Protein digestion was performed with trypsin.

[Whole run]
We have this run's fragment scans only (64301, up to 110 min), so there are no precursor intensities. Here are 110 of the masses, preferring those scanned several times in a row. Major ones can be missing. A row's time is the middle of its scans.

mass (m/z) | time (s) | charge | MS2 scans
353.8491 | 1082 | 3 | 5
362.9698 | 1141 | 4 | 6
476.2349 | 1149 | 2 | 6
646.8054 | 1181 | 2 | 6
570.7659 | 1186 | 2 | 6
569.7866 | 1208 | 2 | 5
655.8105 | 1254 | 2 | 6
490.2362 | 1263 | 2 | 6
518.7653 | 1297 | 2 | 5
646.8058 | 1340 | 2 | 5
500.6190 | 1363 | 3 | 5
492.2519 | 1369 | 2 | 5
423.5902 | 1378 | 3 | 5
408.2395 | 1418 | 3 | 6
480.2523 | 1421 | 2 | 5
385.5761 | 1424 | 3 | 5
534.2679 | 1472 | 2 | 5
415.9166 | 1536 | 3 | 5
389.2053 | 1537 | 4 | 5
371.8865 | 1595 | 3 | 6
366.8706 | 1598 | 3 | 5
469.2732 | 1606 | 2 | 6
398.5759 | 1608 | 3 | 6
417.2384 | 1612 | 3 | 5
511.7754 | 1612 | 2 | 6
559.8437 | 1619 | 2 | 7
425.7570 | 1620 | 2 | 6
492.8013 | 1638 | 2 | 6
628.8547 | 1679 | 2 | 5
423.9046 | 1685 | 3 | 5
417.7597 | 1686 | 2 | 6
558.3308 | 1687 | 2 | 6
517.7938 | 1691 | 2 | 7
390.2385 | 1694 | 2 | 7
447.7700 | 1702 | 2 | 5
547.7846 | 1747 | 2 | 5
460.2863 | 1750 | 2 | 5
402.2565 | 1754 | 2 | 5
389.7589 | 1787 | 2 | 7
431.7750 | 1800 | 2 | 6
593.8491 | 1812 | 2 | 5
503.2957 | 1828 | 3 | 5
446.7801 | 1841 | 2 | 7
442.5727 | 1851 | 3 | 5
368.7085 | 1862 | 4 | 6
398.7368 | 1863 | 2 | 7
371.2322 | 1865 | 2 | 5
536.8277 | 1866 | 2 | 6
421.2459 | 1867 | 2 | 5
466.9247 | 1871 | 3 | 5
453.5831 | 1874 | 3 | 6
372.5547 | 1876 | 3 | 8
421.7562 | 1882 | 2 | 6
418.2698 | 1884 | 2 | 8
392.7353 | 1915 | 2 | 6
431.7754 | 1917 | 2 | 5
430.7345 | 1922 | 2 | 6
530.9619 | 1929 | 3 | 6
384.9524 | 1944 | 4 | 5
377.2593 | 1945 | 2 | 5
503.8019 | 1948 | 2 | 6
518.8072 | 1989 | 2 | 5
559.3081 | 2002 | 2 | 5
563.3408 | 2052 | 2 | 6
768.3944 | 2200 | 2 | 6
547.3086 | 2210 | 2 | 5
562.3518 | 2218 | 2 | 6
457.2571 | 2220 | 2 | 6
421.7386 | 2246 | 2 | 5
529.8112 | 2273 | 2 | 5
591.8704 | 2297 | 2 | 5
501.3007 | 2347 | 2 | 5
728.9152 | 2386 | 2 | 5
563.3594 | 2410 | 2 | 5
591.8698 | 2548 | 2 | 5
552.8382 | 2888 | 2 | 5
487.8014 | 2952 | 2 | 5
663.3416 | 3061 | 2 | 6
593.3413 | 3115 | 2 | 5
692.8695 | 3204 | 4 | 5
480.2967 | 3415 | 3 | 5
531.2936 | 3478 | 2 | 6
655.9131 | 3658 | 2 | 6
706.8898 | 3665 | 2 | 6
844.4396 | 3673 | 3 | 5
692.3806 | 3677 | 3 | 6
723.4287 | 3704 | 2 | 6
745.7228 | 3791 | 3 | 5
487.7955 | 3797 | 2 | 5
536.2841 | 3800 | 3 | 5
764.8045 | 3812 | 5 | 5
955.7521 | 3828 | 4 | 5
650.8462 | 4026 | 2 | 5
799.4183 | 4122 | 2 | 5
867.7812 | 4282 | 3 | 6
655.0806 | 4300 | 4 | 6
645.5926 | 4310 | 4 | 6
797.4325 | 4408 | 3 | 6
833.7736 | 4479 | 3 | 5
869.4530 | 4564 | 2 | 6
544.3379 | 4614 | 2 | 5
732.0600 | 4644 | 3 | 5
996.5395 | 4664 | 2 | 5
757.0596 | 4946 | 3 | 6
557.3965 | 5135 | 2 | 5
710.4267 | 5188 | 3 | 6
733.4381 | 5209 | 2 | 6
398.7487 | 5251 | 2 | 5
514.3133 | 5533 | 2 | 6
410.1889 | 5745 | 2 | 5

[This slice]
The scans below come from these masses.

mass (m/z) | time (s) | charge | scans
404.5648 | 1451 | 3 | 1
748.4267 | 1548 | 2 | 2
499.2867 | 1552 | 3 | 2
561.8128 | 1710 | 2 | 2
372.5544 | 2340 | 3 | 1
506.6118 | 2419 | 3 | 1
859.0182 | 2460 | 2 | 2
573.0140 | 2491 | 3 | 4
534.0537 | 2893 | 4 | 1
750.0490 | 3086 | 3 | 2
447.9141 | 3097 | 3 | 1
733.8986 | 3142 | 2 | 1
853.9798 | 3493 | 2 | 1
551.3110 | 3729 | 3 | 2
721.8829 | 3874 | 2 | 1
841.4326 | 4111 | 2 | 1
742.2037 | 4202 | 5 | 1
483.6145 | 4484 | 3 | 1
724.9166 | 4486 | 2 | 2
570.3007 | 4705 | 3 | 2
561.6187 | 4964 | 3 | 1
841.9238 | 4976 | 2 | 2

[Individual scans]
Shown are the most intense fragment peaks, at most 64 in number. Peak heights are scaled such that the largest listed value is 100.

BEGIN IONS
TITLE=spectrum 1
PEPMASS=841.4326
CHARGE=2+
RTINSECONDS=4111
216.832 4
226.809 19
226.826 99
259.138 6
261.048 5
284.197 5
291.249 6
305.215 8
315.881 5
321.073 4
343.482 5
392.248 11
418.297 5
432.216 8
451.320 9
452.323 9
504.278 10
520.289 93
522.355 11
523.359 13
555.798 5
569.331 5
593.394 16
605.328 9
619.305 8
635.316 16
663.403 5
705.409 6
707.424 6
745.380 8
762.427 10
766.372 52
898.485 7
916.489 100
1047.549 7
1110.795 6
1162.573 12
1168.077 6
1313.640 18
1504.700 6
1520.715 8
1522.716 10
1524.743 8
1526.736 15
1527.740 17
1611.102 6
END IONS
Suggested sequence: [+304.2071]-SMQDPIADMLTR (strong, 90%)
Peak identities:
m/z 916.489: y8+
m/z 520.289: y4+
m/z 766.372: b4+
m/z 635.316: y5+
m/z 1162.573: b8+
m/z 392.248: b1+
m/z 305.215: cleaved tag
m/z 1047.549: b7+
m/z 898.485: y8-H2O+
m/z 259.138: y2-NH3+

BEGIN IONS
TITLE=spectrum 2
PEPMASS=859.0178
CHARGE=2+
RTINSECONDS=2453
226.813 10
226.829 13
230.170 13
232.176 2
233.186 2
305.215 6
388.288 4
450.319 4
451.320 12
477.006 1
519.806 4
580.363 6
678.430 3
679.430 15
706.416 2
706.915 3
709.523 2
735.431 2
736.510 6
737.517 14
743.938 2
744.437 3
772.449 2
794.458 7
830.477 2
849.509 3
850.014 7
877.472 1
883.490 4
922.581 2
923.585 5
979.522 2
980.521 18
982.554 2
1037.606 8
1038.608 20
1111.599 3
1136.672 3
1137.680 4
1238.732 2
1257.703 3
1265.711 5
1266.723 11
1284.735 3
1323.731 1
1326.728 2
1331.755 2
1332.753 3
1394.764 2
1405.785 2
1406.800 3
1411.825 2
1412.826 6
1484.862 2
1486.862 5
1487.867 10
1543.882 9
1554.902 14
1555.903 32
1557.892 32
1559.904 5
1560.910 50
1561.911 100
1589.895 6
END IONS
Suggested sequence: [+304.2071]-K[+304.2071]GEDVEK[+304.2071] (very strong, 98%)
Peak identities:
m/z 1038.608: b4+
m/z 980.521: y6+
m/z 679.430: y3+
m/z 737.517: b1+
m/z 451.320: y1+
m/z 1266.723: b6+
m/z 794.458: y4+
m/z 850.014: precursor-H2O++
m/z 580.363: y2+
m/z 305.215: cleaved tag
m/z 923.585: b3+
m/z 1137.680: b5+
m/z 519.806: b4++
m/z 709.523: a1+
m/z 1238.732: a6+

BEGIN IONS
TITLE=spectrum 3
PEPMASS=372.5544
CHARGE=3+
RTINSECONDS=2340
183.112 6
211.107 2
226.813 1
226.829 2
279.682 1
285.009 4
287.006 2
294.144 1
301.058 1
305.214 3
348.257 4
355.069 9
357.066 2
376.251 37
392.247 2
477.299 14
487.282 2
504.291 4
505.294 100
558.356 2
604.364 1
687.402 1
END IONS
Suggested sequence: [+304.2071]-SIDAHIR (weak, 60%)
Peak identities:
m/z 305.214: cleaved tag
m/z 392.247: b1+

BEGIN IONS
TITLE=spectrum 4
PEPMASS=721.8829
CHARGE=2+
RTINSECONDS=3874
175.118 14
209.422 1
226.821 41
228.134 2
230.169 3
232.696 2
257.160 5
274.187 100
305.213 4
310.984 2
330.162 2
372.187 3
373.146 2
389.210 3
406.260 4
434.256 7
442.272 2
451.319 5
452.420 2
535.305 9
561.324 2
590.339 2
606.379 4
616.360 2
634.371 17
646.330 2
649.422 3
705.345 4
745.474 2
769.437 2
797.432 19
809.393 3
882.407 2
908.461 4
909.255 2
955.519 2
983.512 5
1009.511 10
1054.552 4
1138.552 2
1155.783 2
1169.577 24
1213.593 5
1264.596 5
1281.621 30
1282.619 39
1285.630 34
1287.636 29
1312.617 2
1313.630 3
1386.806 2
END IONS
Suggested sequence: [+304.2071]-ETVYWADVR (very strong, 99%)
Peak identities:
m/z 274.187: y2+
m/z 1169.577: b7+
m/z 797.432: b4+
m/z 634.371: b3+
m/z 175.118: y1+
m/z 1009.511: y8+
m/z 535.305: b2+
m/z 434.256: b1+
m/z 983.512: b5+
m/z 257.160: y2-NH3+
m/z 606.379: a3+
m/z 406.260: a1+
m/z 1054.552: b6+
m/z 305.213: cleaved tag
m/z 908.461: y7+
m/z 372.187: y3-NH3+
m/z 809.393: y6+
m/z 389.210: y3+
m/z 769.437: a4+
m/z 955.519: a5+
m/z 646.330: y5+
m/z 616.360: b3-H2O+

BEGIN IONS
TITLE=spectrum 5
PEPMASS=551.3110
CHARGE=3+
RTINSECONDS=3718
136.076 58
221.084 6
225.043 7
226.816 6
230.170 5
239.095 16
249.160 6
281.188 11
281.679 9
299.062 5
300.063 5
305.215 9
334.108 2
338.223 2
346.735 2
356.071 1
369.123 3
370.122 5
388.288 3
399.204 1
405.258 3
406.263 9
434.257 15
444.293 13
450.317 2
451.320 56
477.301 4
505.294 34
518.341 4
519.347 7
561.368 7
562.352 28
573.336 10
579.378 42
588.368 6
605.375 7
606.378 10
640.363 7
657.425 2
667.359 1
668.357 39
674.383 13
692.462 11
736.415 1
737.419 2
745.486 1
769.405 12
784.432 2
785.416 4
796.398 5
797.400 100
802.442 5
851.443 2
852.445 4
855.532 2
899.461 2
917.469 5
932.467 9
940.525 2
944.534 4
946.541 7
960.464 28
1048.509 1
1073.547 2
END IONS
Suggested sequence: [+304.2071]-EAYEYLQK[+304.2071] (very strong, 99%)
Peak identities:
m/z 797.400: b4+
m/z 136.076: immonium Y
m/z 451.320: y1+
m/z 579.378: y2+
m/z 668.357: b3+
m/z 505.294: b2+
m/z 562.352: y2-NH3+
m/z 960.464: b5+
m/z 434.257: b1+
m/z 769.405: a4+
m/z 692.462: y3+
m/z 281.679: y2-NH3++
m/z 932.467: a5+
m/z 305.215: cleaved tag
m/z 406.263: a1+
m/z 561.368: y2-H2O+
m/z 640.363: a3+
m/z 477.301: a2+
m/z 855.532: y4+
m/z 346.735: y3++
m/z 338.223: y3-NH3++
m/z 1073.547: b6+

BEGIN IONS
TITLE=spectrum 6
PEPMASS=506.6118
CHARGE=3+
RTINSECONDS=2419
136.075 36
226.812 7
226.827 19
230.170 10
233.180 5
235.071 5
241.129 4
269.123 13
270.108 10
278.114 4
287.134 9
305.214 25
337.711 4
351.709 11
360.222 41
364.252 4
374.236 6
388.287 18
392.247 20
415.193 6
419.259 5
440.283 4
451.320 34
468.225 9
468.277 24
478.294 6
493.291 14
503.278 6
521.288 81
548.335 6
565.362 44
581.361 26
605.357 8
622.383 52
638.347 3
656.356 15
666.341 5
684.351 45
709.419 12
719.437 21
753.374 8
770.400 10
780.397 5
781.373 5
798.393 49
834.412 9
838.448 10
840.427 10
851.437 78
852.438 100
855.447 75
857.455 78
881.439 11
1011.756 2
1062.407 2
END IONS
Suggested sequence: unassigned

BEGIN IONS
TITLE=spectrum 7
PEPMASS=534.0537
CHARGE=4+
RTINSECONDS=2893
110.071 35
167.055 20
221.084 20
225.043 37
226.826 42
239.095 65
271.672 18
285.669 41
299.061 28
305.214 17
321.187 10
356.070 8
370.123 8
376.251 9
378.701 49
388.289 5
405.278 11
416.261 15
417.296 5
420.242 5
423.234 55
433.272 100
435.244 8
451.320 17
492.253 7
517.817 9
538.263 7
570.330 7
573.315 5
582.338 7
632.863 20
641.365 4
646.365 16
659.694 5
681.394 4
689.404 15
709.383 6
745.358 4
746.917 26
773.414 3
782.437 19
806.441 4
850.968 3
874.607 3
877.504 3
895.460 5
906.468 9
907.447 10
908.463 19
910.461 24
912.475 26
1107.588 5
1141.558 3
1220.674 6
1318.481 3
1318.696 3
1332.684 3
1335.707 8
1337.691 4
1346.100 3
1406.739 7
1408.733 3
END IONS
Suggested sequence: [+304.2071]-QHADLTEAK[+304.2071]DQLR (very strong, 99%)
Peak identities:
m/z 433.272: b1+
m/z 378.701: b4++
m/z 285.669: b2++
m/z 110.071: immonium H
m/z 746.917: y10++
m/z 632.863: y8++
m/z 782.437: y11++
m/z 305.214: cleaved tag
m/z 689.404: y9++
m/z 416.261: y3+
m/z 405.278: a1+
m/z 321.187: b3++
m/z 517.817: y6++
m/z 435.244: b5++
m/z 582.338: y7++
m/z 570.330: b2+
m/z 573.315: b10+++
m/z 641.365: b3+
m/z 850.968: y12++

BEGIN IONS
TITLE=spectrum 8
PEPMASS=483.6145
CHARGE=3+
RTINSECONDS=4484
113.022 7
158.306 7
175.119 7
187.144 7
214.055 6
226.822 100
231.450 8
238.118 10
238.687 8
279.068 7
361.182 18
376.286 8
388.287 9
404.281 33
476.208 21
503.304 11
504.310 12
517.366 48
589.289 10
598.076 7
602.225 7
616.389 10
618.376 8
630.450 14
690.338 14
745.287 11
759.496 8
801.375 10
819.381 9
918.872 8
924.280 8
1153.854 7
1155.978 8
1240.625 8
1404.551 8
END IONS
Suggested sequence: [+304.2071]-VIIETLDGER (very strong, 99%)
Peak identities:
m/z 517.366: b2+
m/z 404.281: b1+
m/z 476.208: y4+
m/z 361.182: y3+
m/z 690.338: y6+
m/z 630.450: b3+
m/z 801.375: y7-H2O+
m/z 589.289: y5+
m/z 819.381: y7+
m/z 376.286: a1+
m/z 759.496: b4+
m/z 175.119: y1+

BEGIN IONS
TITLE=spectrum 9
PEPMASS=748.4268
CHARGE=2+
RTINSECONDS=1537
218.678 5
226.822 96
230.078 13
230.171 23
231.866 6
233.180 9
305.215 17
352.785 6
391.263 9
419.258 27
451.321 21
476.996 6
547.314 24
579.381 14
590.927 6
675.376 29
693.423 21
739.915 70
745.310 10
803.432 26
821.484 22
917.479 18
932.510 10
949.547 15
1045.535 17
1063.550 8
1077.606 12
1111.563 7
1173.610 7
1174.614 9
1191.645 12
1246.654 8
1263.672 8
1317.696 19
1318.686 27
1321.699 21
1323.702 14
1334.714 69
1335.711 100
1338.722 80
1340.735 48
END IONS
Suggested sequence: [+304.2071]-NQQQNQK[+304.2071] (very strong, 99%)
Peak identities:
m/z 739.915: precursor-NH3++
m/z 675.376: b3+
m/z 419.258: b1+
m/z 803.432: b4+
m/z 547.314: b2+
m/z 821.484: y4+
m/z 451.321: y1+
m/z 693.423: y3+
m/z 917.479: b5+
m/z 1045.535: b6+
m/z 305.215: cleaved tag
m/z 949.547: y5+
m/z 579.381: y2+
m/z 1077.606: y6+
m/z 932.510: y5-NH3+
m/z 391.263: a1+

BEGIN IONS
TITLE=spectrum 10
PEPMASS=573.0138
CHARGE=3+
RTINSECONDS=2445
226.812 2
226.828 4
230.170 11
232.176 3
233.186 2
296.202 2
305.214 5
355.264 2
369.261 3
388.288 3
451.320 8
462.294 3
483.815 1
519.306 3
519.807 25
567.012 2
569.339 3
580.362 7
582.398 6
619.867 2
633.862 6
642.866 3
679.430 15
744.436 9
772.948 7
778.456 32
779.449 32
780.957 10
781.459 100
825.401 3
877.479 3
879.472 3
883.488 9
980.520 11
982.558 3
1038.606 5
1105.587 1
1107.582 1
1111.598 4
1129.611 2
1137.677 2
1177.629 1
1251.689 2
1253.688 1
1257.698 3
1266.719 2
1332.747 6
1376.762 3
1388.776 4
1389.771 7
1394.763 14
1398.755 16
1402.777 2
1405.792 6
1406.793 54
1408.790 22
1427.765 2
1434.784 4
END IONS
The same neutral mass as scan 2, in a different charge state and at about the same time. Recurring here: that scan's b4+, b4++, b5+, b6+, y1+, y2+, y3+ and y6+.
Suggested sequence: [+304.2071]-K[+304.2071]GEDVEK[+304.2071] (very strong, 98%)
Peak identities:
m/z 519.807: b4++
m/z 679.430: y3+
m/z 980.520: y6+
m/z 451.320: y1+
m/z 580.362: y2+
m/z 633.862: b6++
m/z 1038.606: b4+
m/z 305.214: cleaved tag
m/z 369.261: b1++
m/z 569.339: b5++
m/z 462.294: b3++
m/z 1266.719: b6+
m/z 567.012: precursor-H2O+++
m/z 1137.677: b5+

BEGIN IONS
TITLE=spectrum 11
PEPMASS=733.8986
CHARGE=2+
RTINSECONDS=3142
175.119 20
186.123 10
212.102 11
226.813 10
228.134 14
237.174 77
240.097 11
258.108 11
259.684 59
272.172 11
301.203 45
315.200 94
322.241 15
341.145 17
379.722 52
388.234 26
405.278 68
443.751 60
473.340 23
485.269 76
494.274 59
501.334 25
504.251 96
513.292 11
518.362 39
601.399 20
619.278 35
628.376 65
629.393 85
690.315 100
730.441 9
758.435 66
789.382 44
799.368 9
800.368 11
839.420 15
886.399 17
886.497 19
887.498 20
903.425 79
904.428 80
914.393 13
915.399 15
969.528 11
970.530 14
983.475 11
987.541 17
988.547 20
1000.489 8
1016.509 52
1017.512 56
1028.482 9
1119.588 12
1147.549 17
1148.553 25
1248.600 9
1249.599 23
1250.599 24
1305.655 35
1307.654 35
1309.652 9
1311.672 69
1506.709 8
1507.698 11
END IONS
Suggested sequence: [+304.2071]-GYQADGSLVPR (strong, 90%)
Peak identities:
m/z 628.376: y6+
m/z 175.119: y1+
m/z 839.420: b5+
m/z 272.172: y2+
m/z 983.475: b7+

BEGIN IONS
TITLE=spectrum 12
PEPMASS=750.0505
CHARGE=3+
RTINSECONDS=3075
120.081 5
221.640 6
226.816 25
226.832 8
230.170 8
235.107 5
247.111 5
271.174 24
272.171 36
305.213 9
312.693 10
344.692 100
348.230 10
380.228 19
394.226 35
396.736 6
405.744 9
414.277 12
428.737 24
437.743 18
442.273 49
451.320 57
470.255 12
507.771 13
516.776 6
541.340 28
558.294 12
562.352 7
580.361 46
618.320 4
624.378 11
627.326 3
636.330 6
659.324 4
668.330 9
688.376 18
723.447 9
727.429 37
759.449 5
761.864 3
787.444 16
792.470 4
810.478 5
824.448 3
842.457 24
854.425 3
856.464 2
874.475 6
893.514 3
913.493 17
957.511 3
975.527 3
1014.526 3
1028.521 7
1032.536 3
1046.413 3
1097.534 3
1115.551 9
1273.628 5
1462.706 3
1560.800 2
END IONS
Suggested sequence: [+304.2071]-HVM[+15.9949]VSTGTSDADFEK[+304.2071] (very strong, 99%)
Peak identities:
m/z 344.692: b3++
m/z 451.320: y1+
m/z 442.273: b1+
m/z 580.361: y2+
m/z 727.429: y3+
m/z 394.226: b4++
m/z 541.340: b2+
m/z 428.737: b5-H2O++
m/z 271.174: b2++
m/z 842.457: y4+
m/z 688.376: b3+
m/z 437.743: b5++
m/z 913.493: y5+
m/z 787.444: b4+
m/z 507.771: b7-H2O++
m/z 414.277: a1+
m/z 558.294: b8-H2O++
m/z 624.378: b3-CH4SO+
m/z 305.213: cleaved tag
m/z 668.330: b10++
m/z 1115.551: y7+
m/z 723.447: b4-CH4SO+
m/z 1028.521: y6+
m/z 562.352: y2-H2O+
m/z 516.776: b7++
m/z 221.640: b1++
m/z 874.475: b5+
m/z 810.478: b5-CH4SO+
m/z 759.449: a4+
m/z 120.081: immonium F
m/z 247.111: internal VM[+15.9949]
m/z 1273.628: y9+
m/z 659.324: b10-H2O++
m/z 957.511: b6-H2O+
m/z 1014.526: b7-H2O+
m/z 824.448: y4-H2O+
m/z 975.527: b6+
m/z 1097.534: y7-H2O+
m/z 856.464: b5-H2O+

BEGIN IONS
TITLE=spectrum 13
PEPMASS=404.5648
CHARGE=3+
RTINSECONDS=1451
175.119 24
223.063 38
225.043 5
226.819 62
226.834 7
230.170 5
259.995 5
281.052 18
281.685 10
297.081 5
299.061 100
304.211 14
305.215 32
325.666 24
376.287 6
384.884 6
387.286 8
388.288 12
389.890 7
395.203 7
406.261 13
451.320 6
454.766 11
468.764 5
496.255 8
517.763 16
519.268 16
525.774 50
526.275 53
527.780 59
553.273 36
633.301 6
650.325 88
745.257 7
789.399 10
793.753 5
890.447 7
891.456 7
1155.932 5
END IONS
Suggested sequence: [+304.2071]-TRPGGYTR (very strong, 99%)
Peak identities:
m/z 650.325: y6+
m/z 553.273: y5+
m/z 305.215: cleaved tag
m/z 325.666: y6++
m/z 175.119: y1+
m/z 406.261: b1+
m/z 789.399: y7-NH3+
m/z 281.685: b2++
m/z 496.255: y4+
m/z 395.203: y7-NH3++
m/z 633.301: y6-NH3+
m/z 468.764: b6++

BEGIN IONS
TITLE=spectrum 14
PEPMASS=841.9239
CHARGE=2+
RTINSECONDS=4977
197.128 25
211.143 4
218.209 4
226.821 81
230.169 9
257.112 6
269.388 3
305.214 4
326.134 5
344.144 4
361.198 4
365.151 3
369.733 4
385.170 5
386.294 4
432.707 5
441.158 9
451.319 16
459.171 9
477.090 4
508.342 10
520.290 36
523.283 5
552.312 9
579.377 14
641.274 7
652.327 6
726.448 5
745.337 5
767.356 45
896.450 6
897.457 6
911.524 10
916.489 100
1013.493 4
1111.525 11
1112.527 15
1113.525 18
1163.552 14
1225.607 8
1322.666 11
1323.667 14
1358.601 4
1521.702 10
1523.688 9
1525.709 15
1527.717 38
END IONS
Compared with scan 1, this peptide measures about 0.98 Da heavier. The peaks in common include scan 1's y4+ and y8+. Shifted by that mass: scan 1's b4+ to 767.356, b8+ to 1163.552.
Suggested sequence: [+304.2071]-SMQ[+0.9840]DPIADMLTR (weak, 50%)
Peak identities:
m/z 916.489: y8+
m/z 767.356: b4+
m/z 520.290: y4+
m/z 1163.552: b8+
m/z 652.327: b3+
m/z 523.283: b2+
m/z 305.214: cleaved tag

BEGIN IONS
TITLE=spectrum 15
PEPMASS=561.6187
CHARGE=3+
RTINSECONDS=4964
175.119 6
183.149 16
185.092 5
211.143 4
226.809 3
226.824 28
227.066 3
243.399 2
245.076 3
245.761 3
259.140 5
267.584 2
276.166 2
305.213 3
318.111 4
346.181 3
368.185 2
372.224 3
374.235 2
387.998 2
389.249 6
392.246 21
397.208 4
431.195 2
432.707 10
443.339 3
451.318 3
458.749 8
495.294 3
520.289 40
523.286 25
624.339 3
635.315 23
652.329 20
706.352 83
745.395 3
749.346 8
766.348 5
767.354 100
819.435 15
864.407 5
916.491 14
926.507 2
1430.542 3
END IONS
Relative to scan 1, this peptide measures about 0.98 Da heavier. Recurring here: that scan's b1+, y4+, y5+ and y8+. Shifted by that mass: that scan's b4+ to 767.354.
Suggested sequence: [+304.2071]-SMQ[+0.9840]DPIADMLTR (very strong, 99%)
Peak identities:
m/z 767.354: b4+
m/z 706.352: y6+
m/z 520.289: y4+
m/z 523.286: b2+
m/z 635.315: y5+
m/z 392.246: b1+
m/z 652.329: b3+
m/z 183.149: internal PI-CO
m/z 819.435: y7+
m/z 916.491: y8+
m/z 458.749: y8++
m/z 749.346: b4-H2O+
m/z 175.119: y1+
m/z 389.249: y3+
m/z 864.407: b5+
m/z 259.140: y2-NH3+
m/z 397.208: internal DPIA
m/z 318.111: internal ADM
m/z 211.143: internal PI
m/z 624.339: a3+
m/z 245.076: internal Q[+0.9840]D
m/z 372.224: y3-NH3+
m/z 495.294: a2+
m/z 305.213: cleaved tag
m/z 346.181: internal MLT
m/z 276.166: y2+
m/z 431.195: internal IADM

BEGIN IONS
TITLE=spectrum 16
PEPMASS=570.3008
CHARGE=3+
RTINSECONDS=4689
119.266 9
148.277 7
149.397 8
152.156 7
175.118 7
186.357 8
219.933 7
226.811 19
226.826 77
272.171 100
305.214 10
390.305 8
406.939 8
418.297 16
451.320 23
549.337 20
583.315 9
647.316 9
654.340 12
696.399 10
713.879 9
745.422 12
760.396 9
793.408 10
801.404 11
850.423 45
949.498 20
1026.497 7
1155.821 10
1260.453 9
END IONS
Suggested sequence: [+304.2071]-LMEDGVLM[+15.9949]IDPR (very strong, 99%)
Peak identities:
m/z 272.171: y2+
m/z 850.423: b5+
m/z 549.337: b2+
m/z 949.498: b6+
m/z 418.297: b1+
m/z 793.408: b4+
m/z 305.214: cleaved tag
m/z 696.399: y6-CH4SO+
m/z 760.396: y6+
m/z 583.315: y5-CH4SO+
m/z 647.316: y5+
m/z 390.305: a1+
m/z 175.118: y1+

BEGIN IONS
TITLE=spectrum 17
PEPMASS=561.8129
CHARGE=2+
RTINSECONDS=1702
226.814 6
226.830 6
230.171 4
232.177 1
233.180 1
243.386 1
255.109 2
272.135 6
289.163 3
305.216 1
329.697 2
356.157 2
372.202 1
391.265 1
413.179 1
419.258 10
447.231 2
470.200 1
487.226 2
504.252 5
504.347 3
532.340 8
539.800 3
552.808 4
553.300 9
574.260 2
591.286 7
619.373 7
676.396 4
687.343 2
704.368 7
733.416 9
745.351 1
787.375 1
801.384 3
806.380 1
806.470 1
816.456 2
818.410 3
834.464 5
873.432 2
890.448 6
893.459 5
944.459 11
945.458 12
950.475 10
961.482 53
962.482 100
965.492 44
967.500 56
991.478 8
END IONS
Suggested sequence: [+304.2071]-NLSGGTNR (very strong, 99%)
Peak identities:
m/z 419.258: b1+
m/z 553.300: precursor-NH3++
m/z 733.416: b5+
m/z 532.340: b2+
m/z 704.368: y7+
m/z 619.373: b3+
m/z 591.286: y6+
m/z 272.135: y2-NH3+
m/z 834.464: b6+
m/z 504.252: y5+
m/z 552.808: precursor-H2O++
m/z 676.396: b4+
m/z 504.347: a2+
m/z 289.163: y2+
m/z 574.260: y6-NH3+
m/z 447.231: y4+
m/z 687.343: y7-NH3+
m/z 816.456: b6-H2O+
m/z 487.226: y5-NH3+
m/z 391.265: a1+
m/z 372.202: y3-H2O+
m/z 305.216: cleaved tag
m/z 806.470: a6+

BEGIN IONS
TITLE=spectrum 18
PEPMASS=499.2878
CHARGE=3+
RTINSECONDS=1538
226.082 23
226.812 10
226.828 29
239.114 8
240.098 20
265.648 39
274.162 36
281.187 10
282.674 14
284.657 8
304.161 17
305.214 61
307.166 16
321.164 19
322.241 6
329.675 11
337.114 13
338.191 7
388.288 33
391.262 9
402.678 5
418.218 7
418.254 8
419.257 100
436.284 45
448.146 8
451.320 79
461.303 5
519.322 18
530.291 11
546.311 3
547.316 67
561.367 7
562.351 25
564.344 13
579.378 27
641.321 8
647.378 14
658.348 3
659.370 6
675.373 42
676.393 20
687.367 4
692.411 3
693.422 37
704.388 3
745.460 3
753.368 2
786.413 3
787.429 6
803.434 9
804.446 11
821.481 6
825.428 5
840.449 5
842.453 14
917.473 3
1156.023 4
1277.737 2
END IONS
The same neutral mass as scan 9, at another charge and at about the same time. Shared peaks include scan 9's b2+, b3+, b4+, b5+, y1+, y2+, y3+ and y4+.
Suggested sequence: [+304.2071]-NQQQNQK[+304.2071] (very strong, 99%)
Peak identities:
m/z 419.257: b1+
m/z 451.320: y1+
m/z 547.316: b2+
m/z 305.214: cleaved tag
m/z 675.373: b3+
m/z 693.422: y3+
m/z 579.378: y2+
m/z 562.351: y2-NH3+
m/z 676.393: y3-NH3+
m/z 519.322: a2+
m/z 647.378: a3+
m/z 804.446: y4-NH3+
m/z 530.291: b2-NH3+
m/z 391.262: a1+
m/z 803.434: b4+
m/z 561.367: y2-H2O+
m/z 821.481: y4+
m/z 658.348: b3-NH3+
m/z 786.413: b4-NH3+
m/z 917.473: b5+

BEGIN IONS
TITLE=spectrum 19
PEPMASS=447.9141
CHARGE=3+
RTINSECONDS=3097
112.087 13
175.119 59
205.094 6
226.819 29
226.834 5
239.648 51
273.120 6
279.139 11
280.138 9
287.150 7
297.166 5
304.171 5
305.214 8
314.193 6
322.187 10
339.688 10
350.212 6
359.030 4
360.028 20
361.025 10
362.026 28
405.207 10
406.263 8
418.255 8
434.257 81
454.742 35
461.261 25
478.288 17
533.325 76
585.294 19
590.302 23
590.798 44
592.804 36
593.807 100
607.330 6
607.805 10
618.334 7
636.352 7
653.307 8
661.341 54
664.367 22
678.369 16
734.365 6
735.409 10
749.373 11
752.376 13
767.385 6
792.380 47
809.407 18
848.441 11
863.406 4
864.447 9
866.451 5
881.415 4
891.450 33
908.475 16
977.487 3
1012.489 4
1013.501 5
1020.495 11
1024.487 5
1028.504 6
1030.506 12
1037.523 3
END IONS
Suggested sequence: [+304.2071]-EVMAEFRR (very strong, 99%)
Peak identities:
m/z 434.257: b1+
m/z 533.325: b2+
m/z 175.119: y1+
m/z 661.341: y5-NH3+
m/z 239.648: y3++
m/z 792.380: y6-NH3+
m/z 454.742: y7++
m/z 891.450: y7-NH3+
m/z 461.261: y3-NH3+
m/z 590.302: y4-NH3+
m/z 664.367: b3+
m/z 809.407: y6+
m/z 478.288: y3+
m/z 908.475: y7+
m/z 678.369: y5+
m/z 112.087: immonium R-NH3
m/z 339.688: y5++
m/z 405.207: y6++
m/z 735.409: b4+
m/z 864.447: b5+
m/z 305.214: cleaved tag
m/z 406.263: a1+
m/z 607.330: y4+
m/z 314.193: y2-NH3+
m/z 304.171: y4++

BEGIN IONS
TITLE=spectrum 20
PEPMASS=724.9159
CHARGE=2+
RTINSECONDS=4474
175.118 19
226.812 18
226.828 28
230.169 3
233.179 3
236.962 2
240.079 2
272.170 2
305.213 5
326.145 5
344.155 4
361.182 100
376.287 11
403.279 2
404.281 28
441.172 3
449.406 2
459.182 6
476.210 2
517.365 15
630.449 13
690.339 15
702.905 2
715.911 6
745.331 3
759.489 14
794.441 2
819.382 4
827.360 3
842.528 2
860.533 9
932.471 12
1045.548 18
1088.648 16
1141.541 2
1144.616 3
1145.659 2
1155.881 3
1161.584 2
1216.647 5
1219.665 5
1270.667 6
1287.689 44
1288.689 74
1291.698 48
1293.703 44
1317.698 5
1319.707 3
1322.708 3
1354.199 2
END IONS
Same neutral mass as scan 8, in a different charge state and at about the same time. The peaks in common include that scan's b2+, b3+, b4+, y1+, y3+, y4+, y6+ and y7+.
Suggested sequence: [+304.2071]-VIIETLDGER (very strong, 99%)
Peak identities:
m/z 361.182: y3+
m/z 404.281: b1+
m/z 175.118: y1+
m/z 1045.548: y9+
m/z 1088.648: b7+
m/z 517.365: b2+
m/z 690.339: y6+
m/z 759.489: b4+
m/z 630.449: b3+
m/z 932.471: y8+
m/z 376.287: a1+
m/z 860.533: b5+
m/z 459.182: y4-NH3+
m/z 715.911: precursor-H2O++
m/z 305.213: cleaved tag
m/z 344.155: y3-NH3+
m/z 819.382: y7+
m/z 842.528: b5-H2O+
m/z 1145.659: b8+
m/z 476.210: y4+

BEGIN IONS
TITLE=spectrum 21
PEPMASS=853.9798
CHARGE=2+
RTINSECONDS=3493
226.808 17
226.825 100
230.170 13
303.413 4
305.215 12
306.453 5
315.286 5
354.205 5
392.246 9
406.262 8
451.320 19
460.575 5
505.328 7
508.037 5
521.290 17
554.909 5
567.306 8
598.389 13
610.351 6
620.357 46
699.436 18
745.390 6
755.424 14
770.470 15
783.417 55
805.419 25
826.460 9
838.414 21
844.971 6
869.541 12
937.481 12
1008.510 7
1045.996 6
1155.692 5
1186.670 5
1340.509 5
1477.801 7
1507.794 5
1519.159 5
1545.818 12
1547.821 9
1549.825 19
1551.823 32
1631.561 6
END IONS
Suggested sequence: [+304.2071]-TN[+0.9840]TTDVATFK[+304.2071] (very strong, 99%)
Peak identities:
m/z 838.414: b5+
m/z 451.320: y1+
m/z 699.436: y3+
m/z 521.290: b2+
m/z 770.470: y4+
m/z 598.389: y2+
m/z 305.215: cleaved tag
m/z 869.541: y5+
m/z 937.481: b6+
m/z 406.262: b1+
m/z 1008.510: b7+
m/z 844.971: precursor-H2O++
m/z 1186.670: y8+

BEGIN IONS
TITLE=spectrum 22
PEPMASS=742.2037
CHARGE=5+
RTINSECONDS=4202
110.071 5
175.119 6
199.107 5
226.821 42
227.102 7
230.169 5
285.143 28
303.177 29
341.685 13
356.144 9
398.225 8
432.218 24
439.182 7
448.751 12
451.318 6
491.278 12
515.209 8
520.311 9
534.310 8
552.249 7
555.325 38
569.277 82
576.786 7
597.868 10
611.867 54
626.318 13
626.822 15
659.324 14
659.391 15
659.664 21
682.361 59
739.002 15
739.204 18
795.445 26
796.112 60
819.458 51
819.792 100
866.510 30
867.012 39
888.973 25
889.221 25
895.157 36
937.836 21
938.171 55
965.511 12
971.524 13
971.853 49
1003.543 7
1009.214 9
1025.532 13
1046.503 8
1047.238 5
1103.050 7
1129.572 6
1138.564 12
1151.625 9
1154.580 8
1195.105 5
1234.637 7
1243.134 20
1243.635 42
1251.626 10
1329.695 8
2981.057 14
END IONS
Suggested sequence: [+304.2071]-ADEGK[+304.2071]LPLALDSRPPSEAPEETLLHEQR (very strong, 99%)
Peak identities:
m/z 819.792: b18+++ isotope
m/z 569.277: y4+
m/z 682.361: y5+
m/z 938.171: b21+++ isotope
m/z 611.867: b6++
m/z 819.458: b18+++
m/z 1243.635: y22++ isotope
m/z 867.012: b11++ isotope
m/z 555.325: b5++
m/z 866.510: b11++
m/z 303.177: y2+
m/z 285.143: y4++
m/z 795.445: y6+
m/z 432.218: y3+
m/z 937.836: b21+++
m/z 659.664: y17+++ isotope
m/z 1243.134: y22++
m/z 626.822: y10++ isotope
m/z 659.324: y17+++
m/z 626.318: y10++
m/z 341.685: y5++
m/z 971.524: b22+++
m/z 1025.532: y8+
m/z 448.751: y7++
m/z 491.278: b2+
m/z 1251.626: y10+
m/z 356.144: internal PEE
m/z 1009.214: b23+++
m/z 1154.580: y9+
m/z 398.225: y6++
m/z 552.249: y4-NH3+
m/z 227.102: internal PE
m/z 175.119: y1+
m/z 110.071: immonium H
m/z 199.107: internal PE-CO

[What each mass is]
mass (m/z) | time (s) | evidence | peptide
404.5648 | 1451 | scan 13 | [+304.2071]-TRPGGYTR
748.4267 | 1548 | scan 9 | [+304.2071]-NQQQNQK[+304.2071]
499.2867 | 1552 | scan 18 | [+304.2071]-NQQQNQK[+304.2071]
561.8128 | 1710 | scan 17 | [+304.2071]-NLSGGTNR
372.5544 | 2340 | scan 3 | [+304.2071]-SIDAHIR (uncertain)
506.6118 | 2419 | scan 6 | unassigned
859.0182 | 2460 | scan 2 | [+304.2071]-K[+304.2071]GEDVEK[+304.2071]
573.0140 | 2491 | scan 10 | [+304.2071]-K[+304.2071]GEDVEK[+304.2071]
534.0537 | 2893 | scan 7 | [+304.2071]-QHADLTEAK[+304.2071]DQLR
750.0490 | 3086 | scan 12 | [+304.2071]-HVM[+15.9949]VSTGTSDADFEK[+304.2071]
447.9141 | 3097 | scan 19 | [+304.2071]-EVMAEFRR
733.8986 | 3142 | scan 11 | [+304.2071]-GYQADGSLVPR
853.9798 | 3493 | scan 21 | [+304.2071]-TN[+0.9840]TTDVATFK[+304.2071]
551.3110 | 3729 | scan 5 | [+304.2071]-EAYEYLQK[+304.2071]
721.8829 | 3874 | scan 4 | [+304.2071]-ETVYWADVR
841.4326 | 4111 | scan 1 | [+304.2071]-SMQDPIADMLTR
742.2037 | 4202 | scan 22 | [+304.2071]-ADEGK[+304.2071]LPLALDSRPPSEAPEETLLHEQR
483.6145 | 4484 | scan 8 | [+304.2071]-VIIETLDGER
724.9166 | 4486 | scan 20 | [+304.2071]-VIIETLDGER
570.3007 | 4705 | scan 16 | [+304.2071]-LMEDGVLM[+15.9949]IDPR
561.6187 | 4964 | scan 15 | [+304.2071]-SMQ[+0.9840]DPIADMLTR
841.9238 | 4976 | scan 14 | [+304.2071]-SMQ[+0.9840]DPIADMLTR (uncertain)